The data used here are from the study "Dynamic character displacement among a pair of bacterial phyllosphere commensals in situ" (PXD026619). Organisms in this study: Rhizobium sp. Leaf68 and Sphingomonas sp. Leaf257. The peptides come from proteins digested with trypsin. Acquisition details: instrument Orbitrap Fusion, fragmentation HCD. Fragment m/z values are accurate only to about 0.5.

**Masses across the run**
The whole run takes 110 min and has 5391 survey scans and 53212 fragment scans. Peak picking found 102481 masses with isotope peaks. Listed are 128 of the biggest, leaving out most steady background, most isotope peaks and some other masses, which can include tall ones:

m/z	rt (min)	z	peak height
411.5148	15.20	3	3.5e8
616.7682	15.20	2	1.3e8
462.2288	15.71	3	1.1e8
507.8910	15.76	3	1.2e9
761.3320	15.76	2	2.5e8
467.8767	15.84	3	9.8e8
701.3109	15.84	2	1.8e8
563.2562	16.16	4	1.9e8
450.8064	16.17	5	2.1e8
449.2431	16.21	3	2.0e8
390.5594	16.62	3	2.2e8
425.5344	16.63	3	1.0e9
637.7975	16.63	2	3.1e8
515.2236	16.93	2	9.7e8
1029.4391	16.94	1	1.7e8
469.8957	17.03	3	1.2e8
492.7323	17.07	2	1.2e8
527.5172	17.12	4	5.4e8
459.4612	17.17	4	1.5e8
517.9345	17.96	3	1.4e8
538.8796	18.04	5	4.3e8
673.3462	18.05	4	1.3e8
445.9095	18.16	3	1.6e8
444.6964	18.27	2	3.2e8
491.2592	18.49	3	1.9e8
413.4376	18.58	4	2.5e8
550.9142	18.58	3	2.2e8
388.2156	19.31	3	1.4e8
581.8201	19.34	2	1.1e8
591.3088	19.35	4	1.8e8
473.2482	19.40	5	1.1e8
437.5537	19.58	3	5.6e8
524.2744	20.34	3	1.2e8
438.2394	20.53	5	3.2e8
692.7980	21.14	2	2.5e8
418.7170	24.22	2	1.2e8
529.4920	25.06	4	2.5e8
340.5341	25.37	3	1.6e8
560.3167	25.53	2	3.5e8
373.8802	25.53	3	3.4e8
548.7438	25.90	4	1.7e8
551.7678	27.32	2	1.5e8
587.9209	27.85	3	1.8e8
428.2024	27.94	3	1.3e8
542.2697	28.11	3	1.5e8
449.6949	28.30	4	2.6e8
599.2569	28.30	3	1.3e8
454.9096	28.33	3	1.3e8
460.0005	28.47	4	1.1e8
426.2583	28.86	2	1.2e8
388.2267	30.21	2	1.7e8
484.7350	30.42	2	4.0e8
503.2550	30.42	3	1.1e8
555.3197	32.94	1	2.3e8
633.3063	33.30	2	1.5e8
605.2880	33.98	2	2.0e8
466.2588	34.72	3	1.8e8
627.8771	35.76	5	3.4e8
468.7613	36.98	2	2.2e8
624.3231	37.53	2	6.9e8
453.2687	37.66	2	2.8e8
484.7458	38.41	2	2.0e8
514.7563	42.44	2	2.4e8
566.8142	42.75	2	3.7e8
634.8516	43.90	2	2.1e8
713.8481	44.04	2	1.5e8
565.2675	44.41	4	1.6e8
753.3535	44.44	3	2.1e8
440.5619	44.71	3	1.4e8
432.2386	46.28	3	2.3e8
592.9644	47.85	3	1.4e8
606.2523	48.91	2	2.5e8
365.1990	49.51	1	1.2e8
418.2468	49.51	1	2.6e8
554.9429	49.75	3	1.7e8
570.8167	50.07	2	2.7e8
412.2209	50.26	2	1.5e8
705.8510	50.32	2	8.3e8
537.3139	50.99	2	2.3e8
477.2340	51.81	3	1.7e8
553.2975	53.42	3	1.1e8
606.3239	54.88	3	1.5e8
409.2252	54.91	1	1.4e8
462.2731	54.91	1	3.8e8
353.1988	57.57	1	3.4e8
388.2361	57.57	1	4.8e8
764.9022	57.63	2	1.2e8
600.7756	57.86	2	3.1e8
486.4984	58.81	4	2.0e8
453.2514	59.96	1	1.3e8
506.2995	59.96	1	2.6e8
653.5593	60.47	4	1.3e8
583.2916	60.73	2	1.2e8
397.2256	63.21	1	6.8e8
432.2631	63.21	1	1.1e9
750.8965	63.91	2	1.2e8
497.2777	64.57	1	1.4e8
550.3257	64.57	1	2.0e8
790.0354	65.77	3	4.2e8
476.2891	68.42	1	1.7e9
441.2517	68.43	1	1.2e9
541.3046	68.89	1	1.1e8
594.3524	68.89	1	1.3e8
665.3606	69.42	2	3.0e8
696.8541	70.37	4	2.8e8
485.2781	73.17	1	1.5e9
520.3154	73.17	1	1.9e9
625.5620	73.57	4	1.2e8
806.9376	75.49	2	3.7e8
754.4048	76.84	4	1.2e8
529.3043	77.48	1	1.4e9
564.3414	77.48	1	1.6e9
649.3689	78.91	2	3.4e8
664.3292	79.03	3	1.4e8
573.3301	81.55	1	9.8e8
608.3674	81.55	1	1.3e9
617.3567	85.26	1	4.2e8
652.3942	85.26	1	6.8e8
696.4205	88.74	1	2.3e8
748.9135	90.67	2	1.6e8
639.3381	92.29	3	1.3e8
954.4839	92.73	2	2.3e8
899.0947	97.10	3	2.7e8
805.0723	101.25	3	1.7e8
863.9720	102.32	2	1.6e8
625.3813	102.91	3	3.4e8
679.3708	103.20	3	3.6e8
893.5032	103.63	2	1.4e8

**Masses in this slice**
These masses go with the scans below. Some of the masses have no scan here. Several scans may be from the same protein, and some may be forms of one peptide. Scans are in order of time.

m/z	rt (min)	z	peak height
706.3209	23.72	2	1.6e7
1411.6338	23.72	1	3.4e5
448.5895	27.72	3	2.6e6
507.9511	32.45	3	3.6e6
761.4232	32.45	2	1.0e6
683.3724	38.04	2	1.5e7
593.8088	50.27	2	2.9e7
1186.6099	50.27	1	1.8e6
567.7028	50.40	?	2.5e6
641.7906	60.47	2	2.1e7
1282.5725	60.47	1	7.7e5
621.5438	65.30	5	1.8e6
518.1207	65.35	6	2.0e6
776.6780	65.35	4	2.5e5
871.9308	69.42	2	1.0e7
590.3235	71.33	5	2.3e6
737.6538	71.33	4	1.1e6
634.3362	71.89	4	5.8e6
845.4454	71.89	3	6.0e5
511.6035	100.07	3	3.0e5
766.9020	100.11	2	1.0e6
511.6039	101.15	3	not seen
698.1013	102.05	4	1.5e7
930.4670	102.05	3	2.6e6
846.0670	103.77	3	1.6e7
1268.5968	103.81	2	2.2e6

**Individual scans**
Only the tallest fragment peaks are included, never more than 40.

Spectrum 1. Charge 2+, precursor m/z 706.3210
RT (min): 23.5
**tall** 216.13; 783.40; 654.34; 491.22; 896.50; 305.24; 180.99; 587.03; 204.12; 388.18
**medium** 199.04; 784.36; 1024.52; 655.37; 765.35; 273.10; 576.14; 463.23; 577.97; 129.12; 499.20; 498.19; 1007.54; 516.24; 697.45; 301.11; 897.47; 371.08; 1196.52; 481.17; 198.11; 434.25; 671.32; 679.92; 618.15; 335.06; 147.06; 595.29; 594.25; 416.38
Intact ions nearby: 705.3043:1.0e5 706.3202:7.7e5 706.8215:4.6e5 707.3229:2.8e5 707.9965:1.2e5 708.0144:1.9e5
Ions assigned:
| m/z | ion |
|---|---|
| 129.12 | y1-H2O |
| 147.06 | y1 |
| 198.11 | b2-H2O |
| 199.04 | b2-NH3 |
| 204.12 | y2 |
| 216.13 | b2 |
| 273.10 | b3 |
| 305.24 | y3 |
| 371.08 | b4-NH3 |
| 388.18 | b4 |
| 434.25 | y4 |
| 491.22 | y5 |
| 498.19 | b5-H2O |
| 499.20 | b5-NH3 |
| 516.24 | b5 |
| 654.34 | y6 |
| 655.37 | y6+i |
| 697.45 | parent-H2O^2 |
| 765.35 | y7-H2O |
| 783.40 | y7 |
| 784.36 | y7+i |
| 896.50 | y8 |
| 897.47 | y8+i |
| 1007.54 | y9-NH3 |
| 1024.52 | y9 |
| 1196.52 | y11 |
Possible sequences:
1. SQGDQIEYGETGK	99%

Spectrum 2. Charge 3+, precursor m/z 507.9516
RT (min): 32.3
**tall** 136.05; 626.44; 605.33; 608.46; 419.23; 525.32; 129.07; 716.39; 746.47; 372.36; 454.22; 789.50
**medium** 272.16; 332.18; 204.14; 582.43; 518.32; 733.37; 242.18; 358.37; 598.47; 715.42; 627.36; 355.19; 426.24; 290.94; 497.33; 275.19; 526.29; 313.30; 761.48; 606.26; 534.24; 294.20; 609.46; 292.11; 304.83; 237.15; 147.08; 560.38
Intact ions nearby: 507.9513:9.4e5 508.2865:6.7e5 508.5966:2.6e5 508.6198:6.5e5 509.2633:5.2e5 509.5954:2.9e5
Ions assigned:
| m/z | ion |
|---|---|
| 129.07 | a1 or y1-H2O |
| 136.05 | imm. Y |
| 147.08 | y1 |
| 204.14 | y2 |
| 275.19 | y3 |
| 294.20 | y7-H2O^2 |
| 304.83 | b6-H2O^2 |
| 332.18 | y4 |
| 355.19 | b3 |
| 358.37 | y8-H2O^2 |
| 419.23 | y5 |
| 454.22 | b4 |
| 497.33 | a5 |
| 518.32 | y6 |
| 525.32 | b5 |
| 526.29 | b5+i |
| 605.33 | y7 |
| 606.26 | y7+i |
| 608.46 | b6-H2O |
| 609.46 | b6-H2O+i |
| 626.44 | b6 |
| 627.36 | b6+i |
| 715.42 | y8-H2O |
| 716.39 | y8-NH3 |
| 733.37 | y8 |
| 789.50 | b7 |
Possible sequences:
1. RVVVATYQSVSGAGK	99%

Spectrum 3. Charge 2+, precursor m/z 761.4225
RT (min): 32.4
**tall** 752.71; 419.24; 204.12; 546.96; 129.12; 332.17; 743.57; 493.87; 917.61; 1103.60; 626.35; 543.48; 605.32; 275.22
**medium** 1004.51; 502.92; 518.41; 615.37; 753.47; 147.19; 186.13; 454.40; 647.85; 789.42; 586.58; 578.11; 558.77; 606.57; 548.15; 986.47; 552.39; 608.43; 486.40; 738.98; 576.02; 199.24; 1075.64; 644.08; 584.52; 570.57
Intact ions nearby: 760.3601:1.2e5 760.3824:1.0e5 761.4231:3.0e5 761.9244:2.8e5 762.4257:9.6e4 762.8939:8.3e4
The same neutral mass as scan 2, in a different charge state and at about the same time. Recurring here: scan 2's b7, y1, y2, y3, y4, y5, y6 and y7.
Ions assigned:
| m/z | ion |
|---|---|
| 129.12 | a1 |
| 147.19 | y1 |
| 186.13 | y2-H2O |
| 204.12 | y2 |
| 275.22 | y3 |
| 332.17 | y4 |
| 419.24 | y5 |
| 454.40 | b4 |
| 502.92 | b9^2 |
| 518.41 | y6 |
| 552.39 | b10^2 |
| 584.52 | y12^2 |
| 605.32 | y7 |
| 608.43 | b6-H2O |
| 626.35 | b6 |
| 752.71 | parent-H2O^2 |
| 789.42 | b7 |
| 917.61 | b8 |
| 986.47 | b9-H2O |
| 1004.51 | b9 |
| 1075.64 | a10 |
| 1103.60 | b10 |
Possible sequences:
1. RVVVATYQSVSGAGK	99%

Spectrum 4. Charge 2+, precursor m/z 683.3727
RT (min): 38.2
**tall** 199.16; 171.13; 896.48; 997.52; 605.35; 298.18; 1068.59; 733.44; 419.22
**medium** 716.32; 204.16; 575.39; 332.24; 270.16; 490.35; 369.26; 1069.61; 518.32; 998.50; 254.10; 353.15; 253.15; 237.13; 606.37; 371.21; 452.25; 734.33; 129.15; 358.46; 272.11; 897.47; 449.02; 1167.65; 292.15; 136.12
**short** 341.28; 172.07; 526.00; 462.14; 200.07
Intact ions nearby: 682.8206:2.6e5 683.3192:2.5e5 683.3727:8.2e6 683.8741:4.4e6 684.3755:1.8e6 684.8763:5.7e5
Compared with scan 3, the neutral mass is about 156.10 Da lighter. Recurring here: that scan's y2, y4, y5, y6 and y7. Shifted by that mass: scan 3's b4 to 298.18 (b3 here).
Ions assigned:
| m/z | ion |
|---|---|
| 129.15 | y1-H2O |
| 136.12 | imm. Y |
| 171.13 | a2 |
| 199.16 | b2 |
| 204.16 | y2 |
| 270.16 | a3 |
| 298.18 | b3 |
| 332.24 | y4 |
| 341.28 | a4 |
| 369.26 | b4 |
| 419.22 | y5 |
| 449.02 | y9^2 |
| 452.25 | b5-H2O |
| 490.35 | y10-H2O^2 |
| 518.32 | y6 |
| 575.39 | y12-H2O^2 |
| 605.35 | y7 |
| 606.37 | y7+i |
| 716.32 | y8-NH3 |
| 733.44 | y8 |
| 734.33 | y8+i |
| 896.48 | y9 |
| 897.47 | y9+i |
| 997.52 | y10 |
| 998.50 | y10+i |
| 1068.59 | y11 |
| 1069.61 | y11+i |
| 1167.65 | y12 |
Possible sequences:
1. VVVATYQSVSGAGK	99%

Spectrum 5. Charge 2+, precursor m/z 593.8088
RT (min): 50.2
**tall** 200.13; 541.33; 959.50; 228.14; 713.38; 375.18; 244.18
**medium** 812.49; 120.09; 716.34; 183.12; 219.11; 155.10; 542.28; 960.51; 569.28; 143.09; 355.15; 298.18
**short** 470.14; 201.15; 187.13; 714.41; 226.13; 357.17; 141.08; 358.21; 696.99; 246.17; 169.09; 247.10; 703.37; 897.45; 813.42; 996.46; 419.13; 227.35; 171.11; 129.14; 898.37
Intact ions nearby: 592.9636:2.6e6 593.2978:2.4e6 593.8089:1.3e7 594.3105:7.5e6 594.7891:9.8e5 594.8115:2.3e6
Ions assigned:
| m/z | ion |
|---|---|
| 120.09 | imm. F |
| 129.14 | y1-H2O |
| 200.13 | a2 |
| 226.13 | y2-H2O |
| 228.14 | b2 |
| 244.18 | y2 |
| 355.15 | y3-H2O |
| 375.18 | b3 |
| 541.33 | y5 |
| 542.28 | y5+i |
| 713.38 | y7 |
| 714.41 | y7+i |
| 812.49 | y8 |
| 813.42 | y8+i |
| 959.50 | y9 |
| 960.51 | y9+i |
Possible sequences:
1. NIFVGDPAEPK	99%

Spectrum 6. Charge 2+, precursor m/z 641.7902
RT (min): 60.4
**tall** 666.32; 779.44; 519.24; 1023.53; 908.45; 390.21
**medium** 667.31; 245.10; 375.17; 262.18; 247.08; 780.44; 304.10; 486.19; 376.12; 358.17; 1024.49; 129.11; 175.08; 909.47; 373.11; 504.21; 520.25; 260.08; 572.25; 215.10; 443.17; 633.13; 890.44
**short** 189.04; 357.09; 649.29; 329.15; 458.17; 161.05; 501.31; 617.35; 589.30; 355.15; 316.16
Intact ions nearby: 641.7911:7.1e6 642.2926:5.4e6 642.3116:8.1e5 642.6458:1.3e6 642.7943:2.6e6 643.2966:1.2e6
Ions assigned:
| m/z | ion |
|---|---|
| 129.11 | b2 |
| 175.08 | y1 |
| 245.10 | y2-NH3 |
| 260.08 | b3 |
| 262.18 | y2 |
| 357.09 | b4-H2O |
| 358.17 | b4-NH3 |
| 373.11 | y3-NH3 |
| 375.17 | b4 |
| 390.21 | y3 |
| 486.19 | b5-H2O |
| 501.31 | y4-H2O |
| 504.21 | b5 |
| 519.24 | y4 |
| 520.25 | y4+i |
| 589.30 | a6 |
| 617.35 | b6 |
| 649.29 | y5-NH3 |
| 666.32 | y5 |
| 667.31 | y5+i |
| 779.44 | y6 |
| 780.44 | y6+i |
| 890.44 | y7-H2O |
| 908.45 | y7 |
| 909.47 | y7+i |
| 1023.53 | y8 |
| 1024.49 | y8+i |
Possible sequences:
1. AGMDELFEQSR	99%

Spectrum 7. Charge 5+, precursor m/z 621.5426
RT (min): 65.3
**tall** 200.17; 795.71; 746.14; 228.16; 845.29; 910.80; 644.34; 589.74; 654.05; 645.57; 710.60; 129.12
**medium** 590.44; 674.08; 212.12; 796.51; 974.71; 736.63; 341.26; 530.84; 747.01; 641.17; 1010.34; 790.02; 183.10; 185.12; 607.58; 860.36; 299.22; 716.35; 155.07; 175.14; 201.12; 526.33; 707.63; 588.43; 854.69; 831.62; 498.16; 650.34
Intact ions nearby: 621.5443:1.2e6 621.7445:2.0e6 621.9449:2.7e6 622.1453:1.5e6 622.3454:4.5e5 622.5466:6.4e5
Ions assigned:
| m/z | ion |
|---|---|
| 175.14 | y1 |
| 200.17 | a2 |
| 228.16 | b2 |
| 341.26 | b3 |
| 526.33 | b5 |
| 530.84 | y14^3 |
| 588.43 | y5 |
| 589.74 | y10^2 |
| 607.58 | y16^3 |
| 650.34 | y17^3 |
| 654.05 | y11^2 |
| 674.08 | y18^3 |
| 707.63 | y19^3 |
| 710.60 | y12^2 |
| 716.35 | y6 |
| 736.63 | y20^3 |
| 746.14 | y13^2 |
| 790.02 | y21^3 |
| 795.71 | y14^2 |
| 831.62 | y7 |
| 845.29 | y15^2 |
| 860.36 | y23^3 |
| 910.80 | y16^2 |
| 974.71 | y17^2 |
| 1010.34 | y18^2 |
Possible sequences:
1. NIIANPNC[Carbamidomethyl]STAQMVVALKPLHDKATIKR	99%

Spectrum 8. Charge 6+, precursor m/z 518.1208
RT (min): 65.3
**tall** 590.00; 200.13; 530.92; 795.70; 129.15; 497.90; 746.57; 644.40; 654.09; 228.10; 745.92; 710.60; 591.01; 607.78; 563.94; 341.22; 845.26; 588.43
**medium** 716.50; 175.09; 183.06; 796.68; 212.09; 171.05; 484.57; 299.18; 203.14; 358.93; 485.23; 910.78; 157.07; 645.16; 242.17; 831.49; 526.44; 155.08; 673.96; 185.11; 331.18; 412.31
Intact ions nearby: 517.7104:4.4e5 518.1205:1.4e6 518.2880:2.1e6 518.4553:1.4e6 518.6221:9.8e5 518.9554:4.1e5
Same neutral mass as scan 7, at another charge and at about the same time. Shared peaks include that scan's y11^2, y12^2, y13^2, y14^2, y14^3, y15^2, y16^2 and y18^3.
Ions assigned:
| m/z | ion |
|---|---|
| 157.07 | y1-H2O |
| 175.09 | y1 |
| 200.13 | a2 |
| 228.10 | b2 |
| 341.22 | b3 |
| 358.93 | y6^2 |
| 412.31 | b4 |
| 526.44 | b5 |
| 530.92 | y14^3 |
| 563.94 | y15^3 |
| 588.43 | y5 |
| 590.00 | y10^2 |
| 654.09 | y11^2 |
| 673.96 | y18^3 |
| 710.60 | y12^2 |
| 716.50 | y6 |
| 745.92 | y13^2 |
| 795.70 | y14^2 |
| 831.49 | y7 |
| 845.26 | y15^2 |
| 910.78 | y16^2 |
Possible sequences:
1. NIIANPNC[Carbamidomethyl]STAQMVVALKPLHDKATIKR	99%

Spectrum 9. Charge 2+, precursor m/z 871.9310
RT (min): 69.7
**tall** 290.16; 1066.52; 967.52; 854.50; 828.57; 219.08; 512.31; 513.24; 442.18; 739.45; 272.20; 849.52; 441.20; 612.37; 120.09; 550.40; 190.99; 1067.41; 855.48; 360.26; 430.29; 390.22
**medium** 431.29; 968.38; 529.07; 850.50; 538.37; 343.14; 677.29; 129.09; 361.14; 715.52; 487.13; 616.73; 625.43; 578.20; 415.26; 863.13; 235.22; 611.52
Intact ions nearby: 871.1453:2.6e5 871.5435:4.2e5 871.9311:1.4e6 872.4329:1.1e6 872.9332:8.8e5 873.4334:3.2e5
Ions assigned:
| m/z | ion |
|---|---|
| 190.99 | a2 |
| 219.08 | b2 |
| 272.20 | b3-H2O |
| 290.16 | b3 |
| 343.14 | b4-H2O |
| 390.22 | a5 |
| 538.37 | y4 |
| 550.40 | a6 |
| 578.20 | b6 |
| 625.43 | y5 |
| 677.29 | b7 |
| 739.45 | y6 |
| 854.50 | y7 |
| 855.48 | y7+i |
| 863.13 | parent-H2O^2 |
| 967.52 | y8 |
| 968.38 | y8+i |
| 1066.52 | y9 |
| 1067.41 | y9+i |
Possible sequences:
1. FAAAGC[Carbamidomethyl]VVIDNSSLYR	99%

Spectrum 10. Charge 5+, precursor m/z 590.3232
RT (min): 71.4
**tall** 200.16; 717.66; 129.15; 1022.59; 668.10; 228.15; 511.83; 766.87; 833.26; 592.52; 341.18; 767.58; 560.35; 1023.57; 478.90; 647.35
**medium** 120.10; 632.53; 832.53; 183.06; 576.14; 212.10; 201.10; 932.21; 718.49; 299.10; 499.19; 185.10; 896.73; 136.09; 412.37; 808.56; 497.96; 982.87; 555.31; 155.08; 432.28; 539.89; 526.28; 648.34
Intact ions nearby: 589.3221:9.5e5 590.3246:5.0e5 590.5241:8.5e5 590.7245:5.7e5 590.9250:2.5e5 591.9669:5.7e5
Against scan 7, this peptide measures about 156.10 Da lighter. Recurring here: scan 7's b2, b3 and b5. Shifted by that mass, divided by the ion's charge: that scan's y5 to 432.28 (y4 here), y6 to 560.35 (y5 here), y11^2 to 576.14 (y10^2 here), y12^2 to 632.53 (y11^2 here), y13^2 to 668.10 (y12^2 here).
Ions assigned:
| m/z | ion |
|---|---|
| 129.15 | y1-H2O |
| 200.16 | a2 |
| 228.15 | b2 |
| 341.18 | b3 |
| 412.37 | b4 |
| 432.28 | y4 |
| 478.90 | y13^3 |
| 511.83 | y14^3 or y9^2 |
| 526.28 | b5 |
| 560.35 | y5 |
| 576.14 | y10^2 |
| 632.53 | y11^2 |
| 668.10 | y12^2 |
| 717.66 | y13^2 |
| 766.87 | y14^2 |
| 832.53 | y15^2 |
| 896.73 | y16^2 |
| 932.21 | y17^2 |
| 982.87 | y18^2 |
| 1022.59 | y9 |
| 1023.57 | y9+i |
Possible sequences:
1. NIIANPNC[Carbamidomethyl]STAQMVVALKPLHDKATIK	99%

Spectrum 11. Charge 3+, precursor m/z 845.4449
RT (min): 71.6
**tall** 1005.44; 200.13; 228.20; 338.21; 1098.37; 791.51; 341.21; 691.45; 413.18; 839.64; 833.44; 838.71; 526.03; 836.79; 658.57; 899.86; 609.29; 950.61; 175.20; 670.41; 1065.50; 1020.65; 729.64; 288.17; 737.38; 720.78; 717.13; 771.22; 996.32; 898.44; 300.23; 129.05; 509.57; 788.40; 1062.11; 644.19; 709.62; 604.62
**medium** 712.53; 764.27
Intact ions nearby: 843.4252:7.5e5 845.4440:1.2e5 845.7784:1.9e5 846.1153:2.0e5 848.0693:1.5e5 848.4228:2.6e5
Against scan 10, this peptide measures about 413.27 Da lighter. The peaks in common include that scan's b2 and b3. Shifted by that mass: that scan's y9 to 609.29 (y5 here).
Ions assigned:
| m/z | ion |
|---|---|
| 129.05 | y1-H2O |
| 200.13 | a2 |
| 228.20 | b2 |
| 341.21 | b3 |
| 609.29 | y5 |
| 670.41 | y18^3 |
| 737.38 | y6 or b7 |
| 833.44 | y7-NH3 |
| 839.64 | parent-H2O^3 |
| 899.86 | y16^2 or b17^2 |
| 1005.44 | y18^2 |
| 1020.65 | y9 |
| 1062.11 | y19^2 |
Possible sequences:
1. NIIANPNC[Carbamidomethyl]STAQMVVALKPLHDK	90%

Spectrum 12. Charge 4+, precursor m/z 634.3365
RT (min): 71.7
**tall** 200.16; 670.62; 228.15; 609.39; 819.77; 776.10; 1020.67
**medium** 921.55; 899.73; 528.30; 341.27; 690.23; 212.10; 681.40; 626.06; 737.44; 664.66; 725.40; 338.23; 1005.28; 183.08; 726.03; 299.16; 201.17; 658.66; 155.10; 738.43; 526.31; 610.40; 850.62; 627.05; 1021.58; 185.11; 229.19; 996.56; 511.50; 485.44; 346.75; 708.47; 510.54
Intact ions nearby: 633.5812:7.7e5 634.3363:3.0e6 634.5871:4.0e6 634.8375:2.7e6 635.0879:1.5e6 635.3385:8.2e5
Same neutral mass as scan 11, in a different charge state and at about the same time. Recurring here: scan 11's b2, b3, y5, y9, y18^2 and y18^3.
Ions assigned:
| m/z | ion |
|---|---|
| 200.16 | a2 |
| 228.15 | b2 |
| 341.27 | b3 |
| 526.31 | b5 |
| 609.39 | y5 |
| 610.40 | y5+i |
| 626.06 | y11^2 |
| 670.62 | y18^3 |
| 690.23 | y12^2 |
| 725.40 | y13^2 |
| 737.44 | y6 or b7 |
| 776.10 | y14^2 |
| 819.77 | y15^2 |
| 850.62 | y7 |
| 899.73 | y16^2 or b17^2 |
| 921.55 | y8 |
| 1005.28 | y18^2 |
| 1020.67 | y9 |
| 1021.58 | y9+i |
Possible sequences:
1. NIIANPNC[Carbamidomethyl]STAQMVVALKPLHDK	99%

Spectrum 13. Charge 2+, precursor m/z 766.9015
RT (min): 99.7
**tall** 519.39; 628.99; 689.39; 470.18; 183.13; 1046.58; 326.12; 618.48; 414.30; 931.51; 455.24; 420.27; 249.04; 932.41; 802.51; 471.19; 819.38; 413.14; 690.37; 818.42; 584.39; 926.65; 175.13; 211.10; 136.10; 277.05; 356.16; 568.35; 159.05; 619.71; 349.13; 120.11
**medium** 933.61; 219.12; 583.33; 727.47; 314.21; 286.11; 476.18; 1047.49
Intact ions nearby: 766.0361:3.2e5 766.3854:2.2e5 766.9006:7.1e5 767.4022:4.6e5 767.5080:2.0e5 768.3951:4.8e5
Ions assigned:
| m/z | ion |
|---|---|
| 120.11 | imm. F |
| 175.13 | y1 |
| 249.04 | a2 |
| 277.05 | b2 |
| 349.13 | y3 |
| 356.16 | b3-H2O |
| 420.27 | y4 |
| 519.39 | y5 |
| 584.39 | b5-H2O |
| 618.48 | y6 |
| 628.99 | y12^2 |
| 689.39 | y7 |
| 690.37 | y7+i |
| 802.51 | y8 |
| 931.51 | y9 |
| 1046.58 | y10 |
| 1047.49 | y10+i |
Possible sequences:
1. EFPIDELAVVASSR	99%

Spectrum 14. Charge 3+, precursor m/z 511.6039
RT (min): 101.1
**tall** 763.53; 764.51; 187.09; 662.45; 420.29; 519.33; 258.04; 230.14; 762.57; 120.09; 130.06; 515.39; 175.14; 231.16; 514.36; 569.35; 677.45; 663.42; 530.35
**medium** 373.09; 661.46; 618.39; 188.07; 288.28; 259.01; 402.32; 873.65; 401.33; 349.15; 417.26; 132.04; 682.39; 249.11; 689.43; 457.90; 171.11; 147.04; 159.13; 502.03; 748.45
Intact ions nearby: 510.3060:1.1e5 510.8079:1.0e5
Same neutral mass as scan 13, in a different charge state. The peaks in common include that scan's y1, y3, y4, y5, y6 and y7.
Ions assigned:
| m/z | ion |
|---|---|
| 120.09 | imm. F |
| 175.14 | y1 |
| 249.11 | a2 |
| 349.15 | y3 |
| 420.29 | y4 |
| 519.33 | y5 |
| 618.39 | y6 |
| 689.43 | y7 |
Possible sequences:
1. EFPIDELAVVASSR	99%

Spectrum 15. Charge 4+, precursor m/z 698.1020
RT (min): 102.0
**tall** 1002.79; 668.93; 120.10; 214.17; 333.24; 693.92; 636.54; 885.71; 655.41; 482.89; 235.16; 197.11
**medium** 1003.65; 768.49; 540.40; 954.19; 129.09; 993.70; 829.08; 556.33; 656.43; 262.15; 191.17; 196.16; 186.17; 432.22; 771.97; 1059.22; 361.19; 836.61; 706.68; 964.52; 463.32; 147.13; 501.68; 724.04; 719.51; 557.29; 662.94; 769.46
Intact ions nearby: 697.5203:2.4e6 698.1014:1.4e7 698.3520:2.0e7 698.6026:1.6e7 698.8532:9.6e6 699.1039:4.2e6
Ions assigned:
| m/z | ion |
|---|---|
| 120.10 | imm. F |
| 129.09 | y1-H2O |
| 147.13 | y1 |
| 214.17 | a2 |
| 333.24 | y2 |
| 432.22 | a4 |
| 482.89 | y8^2 |
| 540.40 | y9^2 |
| 556.33 | b5-H2O |
| 636.54 | y16^3 |
| 655.41 | b6-H2O |
| 656.43 | b6-H2O+i |
| 693.92 | parent-H2O^4 |
| 706.68 | y18^3 |
| 719.51 | y5 |
| 768.49 | b7-H2O |
| 829.08 | y14^2 |
| 885.71 | y15^2 |
| 954.19 | y16^2 |
| 964.52 | y8 |
| 993.70 | y17-H2O^2 |
| 1002.79 | y17^2 |
| 1059.22 | y18^2 |
Possible sequences:
1. QIAFNVIPHIDSFLDDGSTKEEWK	90%

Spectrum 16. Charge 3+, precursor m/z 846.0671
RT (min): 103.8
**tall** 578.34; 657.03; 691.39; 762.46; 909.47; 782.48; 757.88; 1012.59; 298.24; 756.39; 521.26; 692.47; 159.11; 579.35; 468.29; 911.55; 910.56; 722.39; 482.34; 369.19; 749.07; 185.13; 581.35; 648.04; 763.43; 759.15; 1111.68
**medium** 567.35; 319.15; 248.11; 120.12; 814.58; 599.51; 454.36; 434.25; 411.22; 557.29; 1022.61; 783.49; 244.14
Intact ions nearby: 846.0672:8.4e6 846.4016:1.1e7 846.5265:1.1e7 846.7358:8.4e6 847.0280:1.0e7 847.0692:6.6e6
Ions assigned:
| m/z | ion |
|---|---|
| 120.12 | imm. F |
| 159.11 | imm. W |
| 248.11 | y2 |
| 319.15 | y3 |
| 434.25 | y4 |
| 521.26 | y5 |
| 578.34 | y6 |
| 579.35 | y6+i |
| 599.51 | b10^2 |
| 648.04 | b11-H2O^2 |
| 657.03 | b11^2 |
| 691.39 | y7 |
| 692.47 | y7+i |
| 722.39 | b12^2 |
| 749.07 | b13-H2O^2 |
| 756.39 | b6 |
| 757.88 | b13^2 |
| 762.46 | y8 |
| 814.58 | b14^2 |
| 909.47 | y9 |
| 910.56 | y9+i |
| 1022.61 | y10 |
Possible sequences:
1. NIEHFDPTGWDMALFAIGSDATK	99%

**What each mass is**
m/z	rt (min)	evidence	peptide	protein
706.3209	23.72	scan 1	SQGDQIEYGETGK	asd
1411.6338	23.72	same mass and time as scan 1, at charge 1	SQGDQIEYGETGK	asd
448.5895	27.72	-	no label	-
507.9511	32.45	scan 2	RVVVATYQSVSGAGK	asd
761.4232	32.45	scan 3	RVVVATYQSVSGAGK	asd
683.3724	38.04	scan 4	VVVATYQSVSGAGK	asd
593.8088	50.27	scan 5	NIFVGDPAEPK	asd
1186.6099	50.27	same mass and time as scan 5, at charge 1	NIFVGDPAEPK	asd
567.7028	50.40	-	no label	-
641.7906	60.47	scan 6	AGMDELFEQSR	asd
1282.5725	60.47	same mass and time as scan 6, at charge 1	AGMDELFEQSR	asd
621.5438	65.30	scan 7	NIIANPNC[Carbamidomethyl]STAQMVVALKPLHDKATIKR	asd
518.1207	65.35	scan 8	NIIANPNC[Carbamidomethyl]STAQMVVALKPLHDKATIKR	asd
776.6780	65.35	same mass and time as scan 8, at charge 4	NIIANPNC[Carbamidomethyl]STAQMVVALKPLHDKATIKR	asd
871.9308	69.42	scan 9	FAAAGC[Carbamidomethyl]VVIDNSSLYR	asd
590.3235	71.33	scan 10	NIIANPNC[Carbamidomethyl]STAQMVVALKPLHDKATIK	asd
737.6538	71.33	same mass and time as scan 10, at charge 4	NIIANPNC[Carbamidomethyl]STAQMVVALKPLHDKATIK	asd
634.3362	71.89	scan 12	NIIANPNC[Carbamidomethyl]STAQMVVALKPLHDK	asd
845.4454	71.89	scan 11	NIIANPNC[Carbamidomethyl]STAQMVVALKPLHDK	asd
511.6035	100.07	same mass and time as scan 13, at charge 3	EFPIDELAVVASSR	asd
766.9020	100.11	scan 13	EFPIDELAVVASSR	asd
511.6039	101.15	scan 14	EFPIDELAVVASSR	asd
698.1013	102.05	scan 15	QIAFNVIPHIDSFLDDGSTKEEWK	asd
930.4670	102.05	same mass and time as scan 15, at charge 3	QIAFNVIPHIDSFLDDGSTKEEWK	asd
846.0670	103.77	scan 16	NIEHFDPTGWDMALFAIGSDATK	asd
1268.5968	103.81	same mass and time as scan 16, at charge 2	NIEHFDPTGWDMALFAIGSDATK	asd

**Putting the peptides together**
- Scans 1, 2, 3, 4, 5, 6, 7, 8, 9, 10, 11, 12, 13, 14, 15 and 16: 12 peptides of Aspartate-semialdehyde dehydrogenase (asd, A0A7Y7QS36, Sphingomonas sanguinis). These scans cover residues 26-52, 58-80, 86-101, 125-188 and 193-216 of its 342 residues.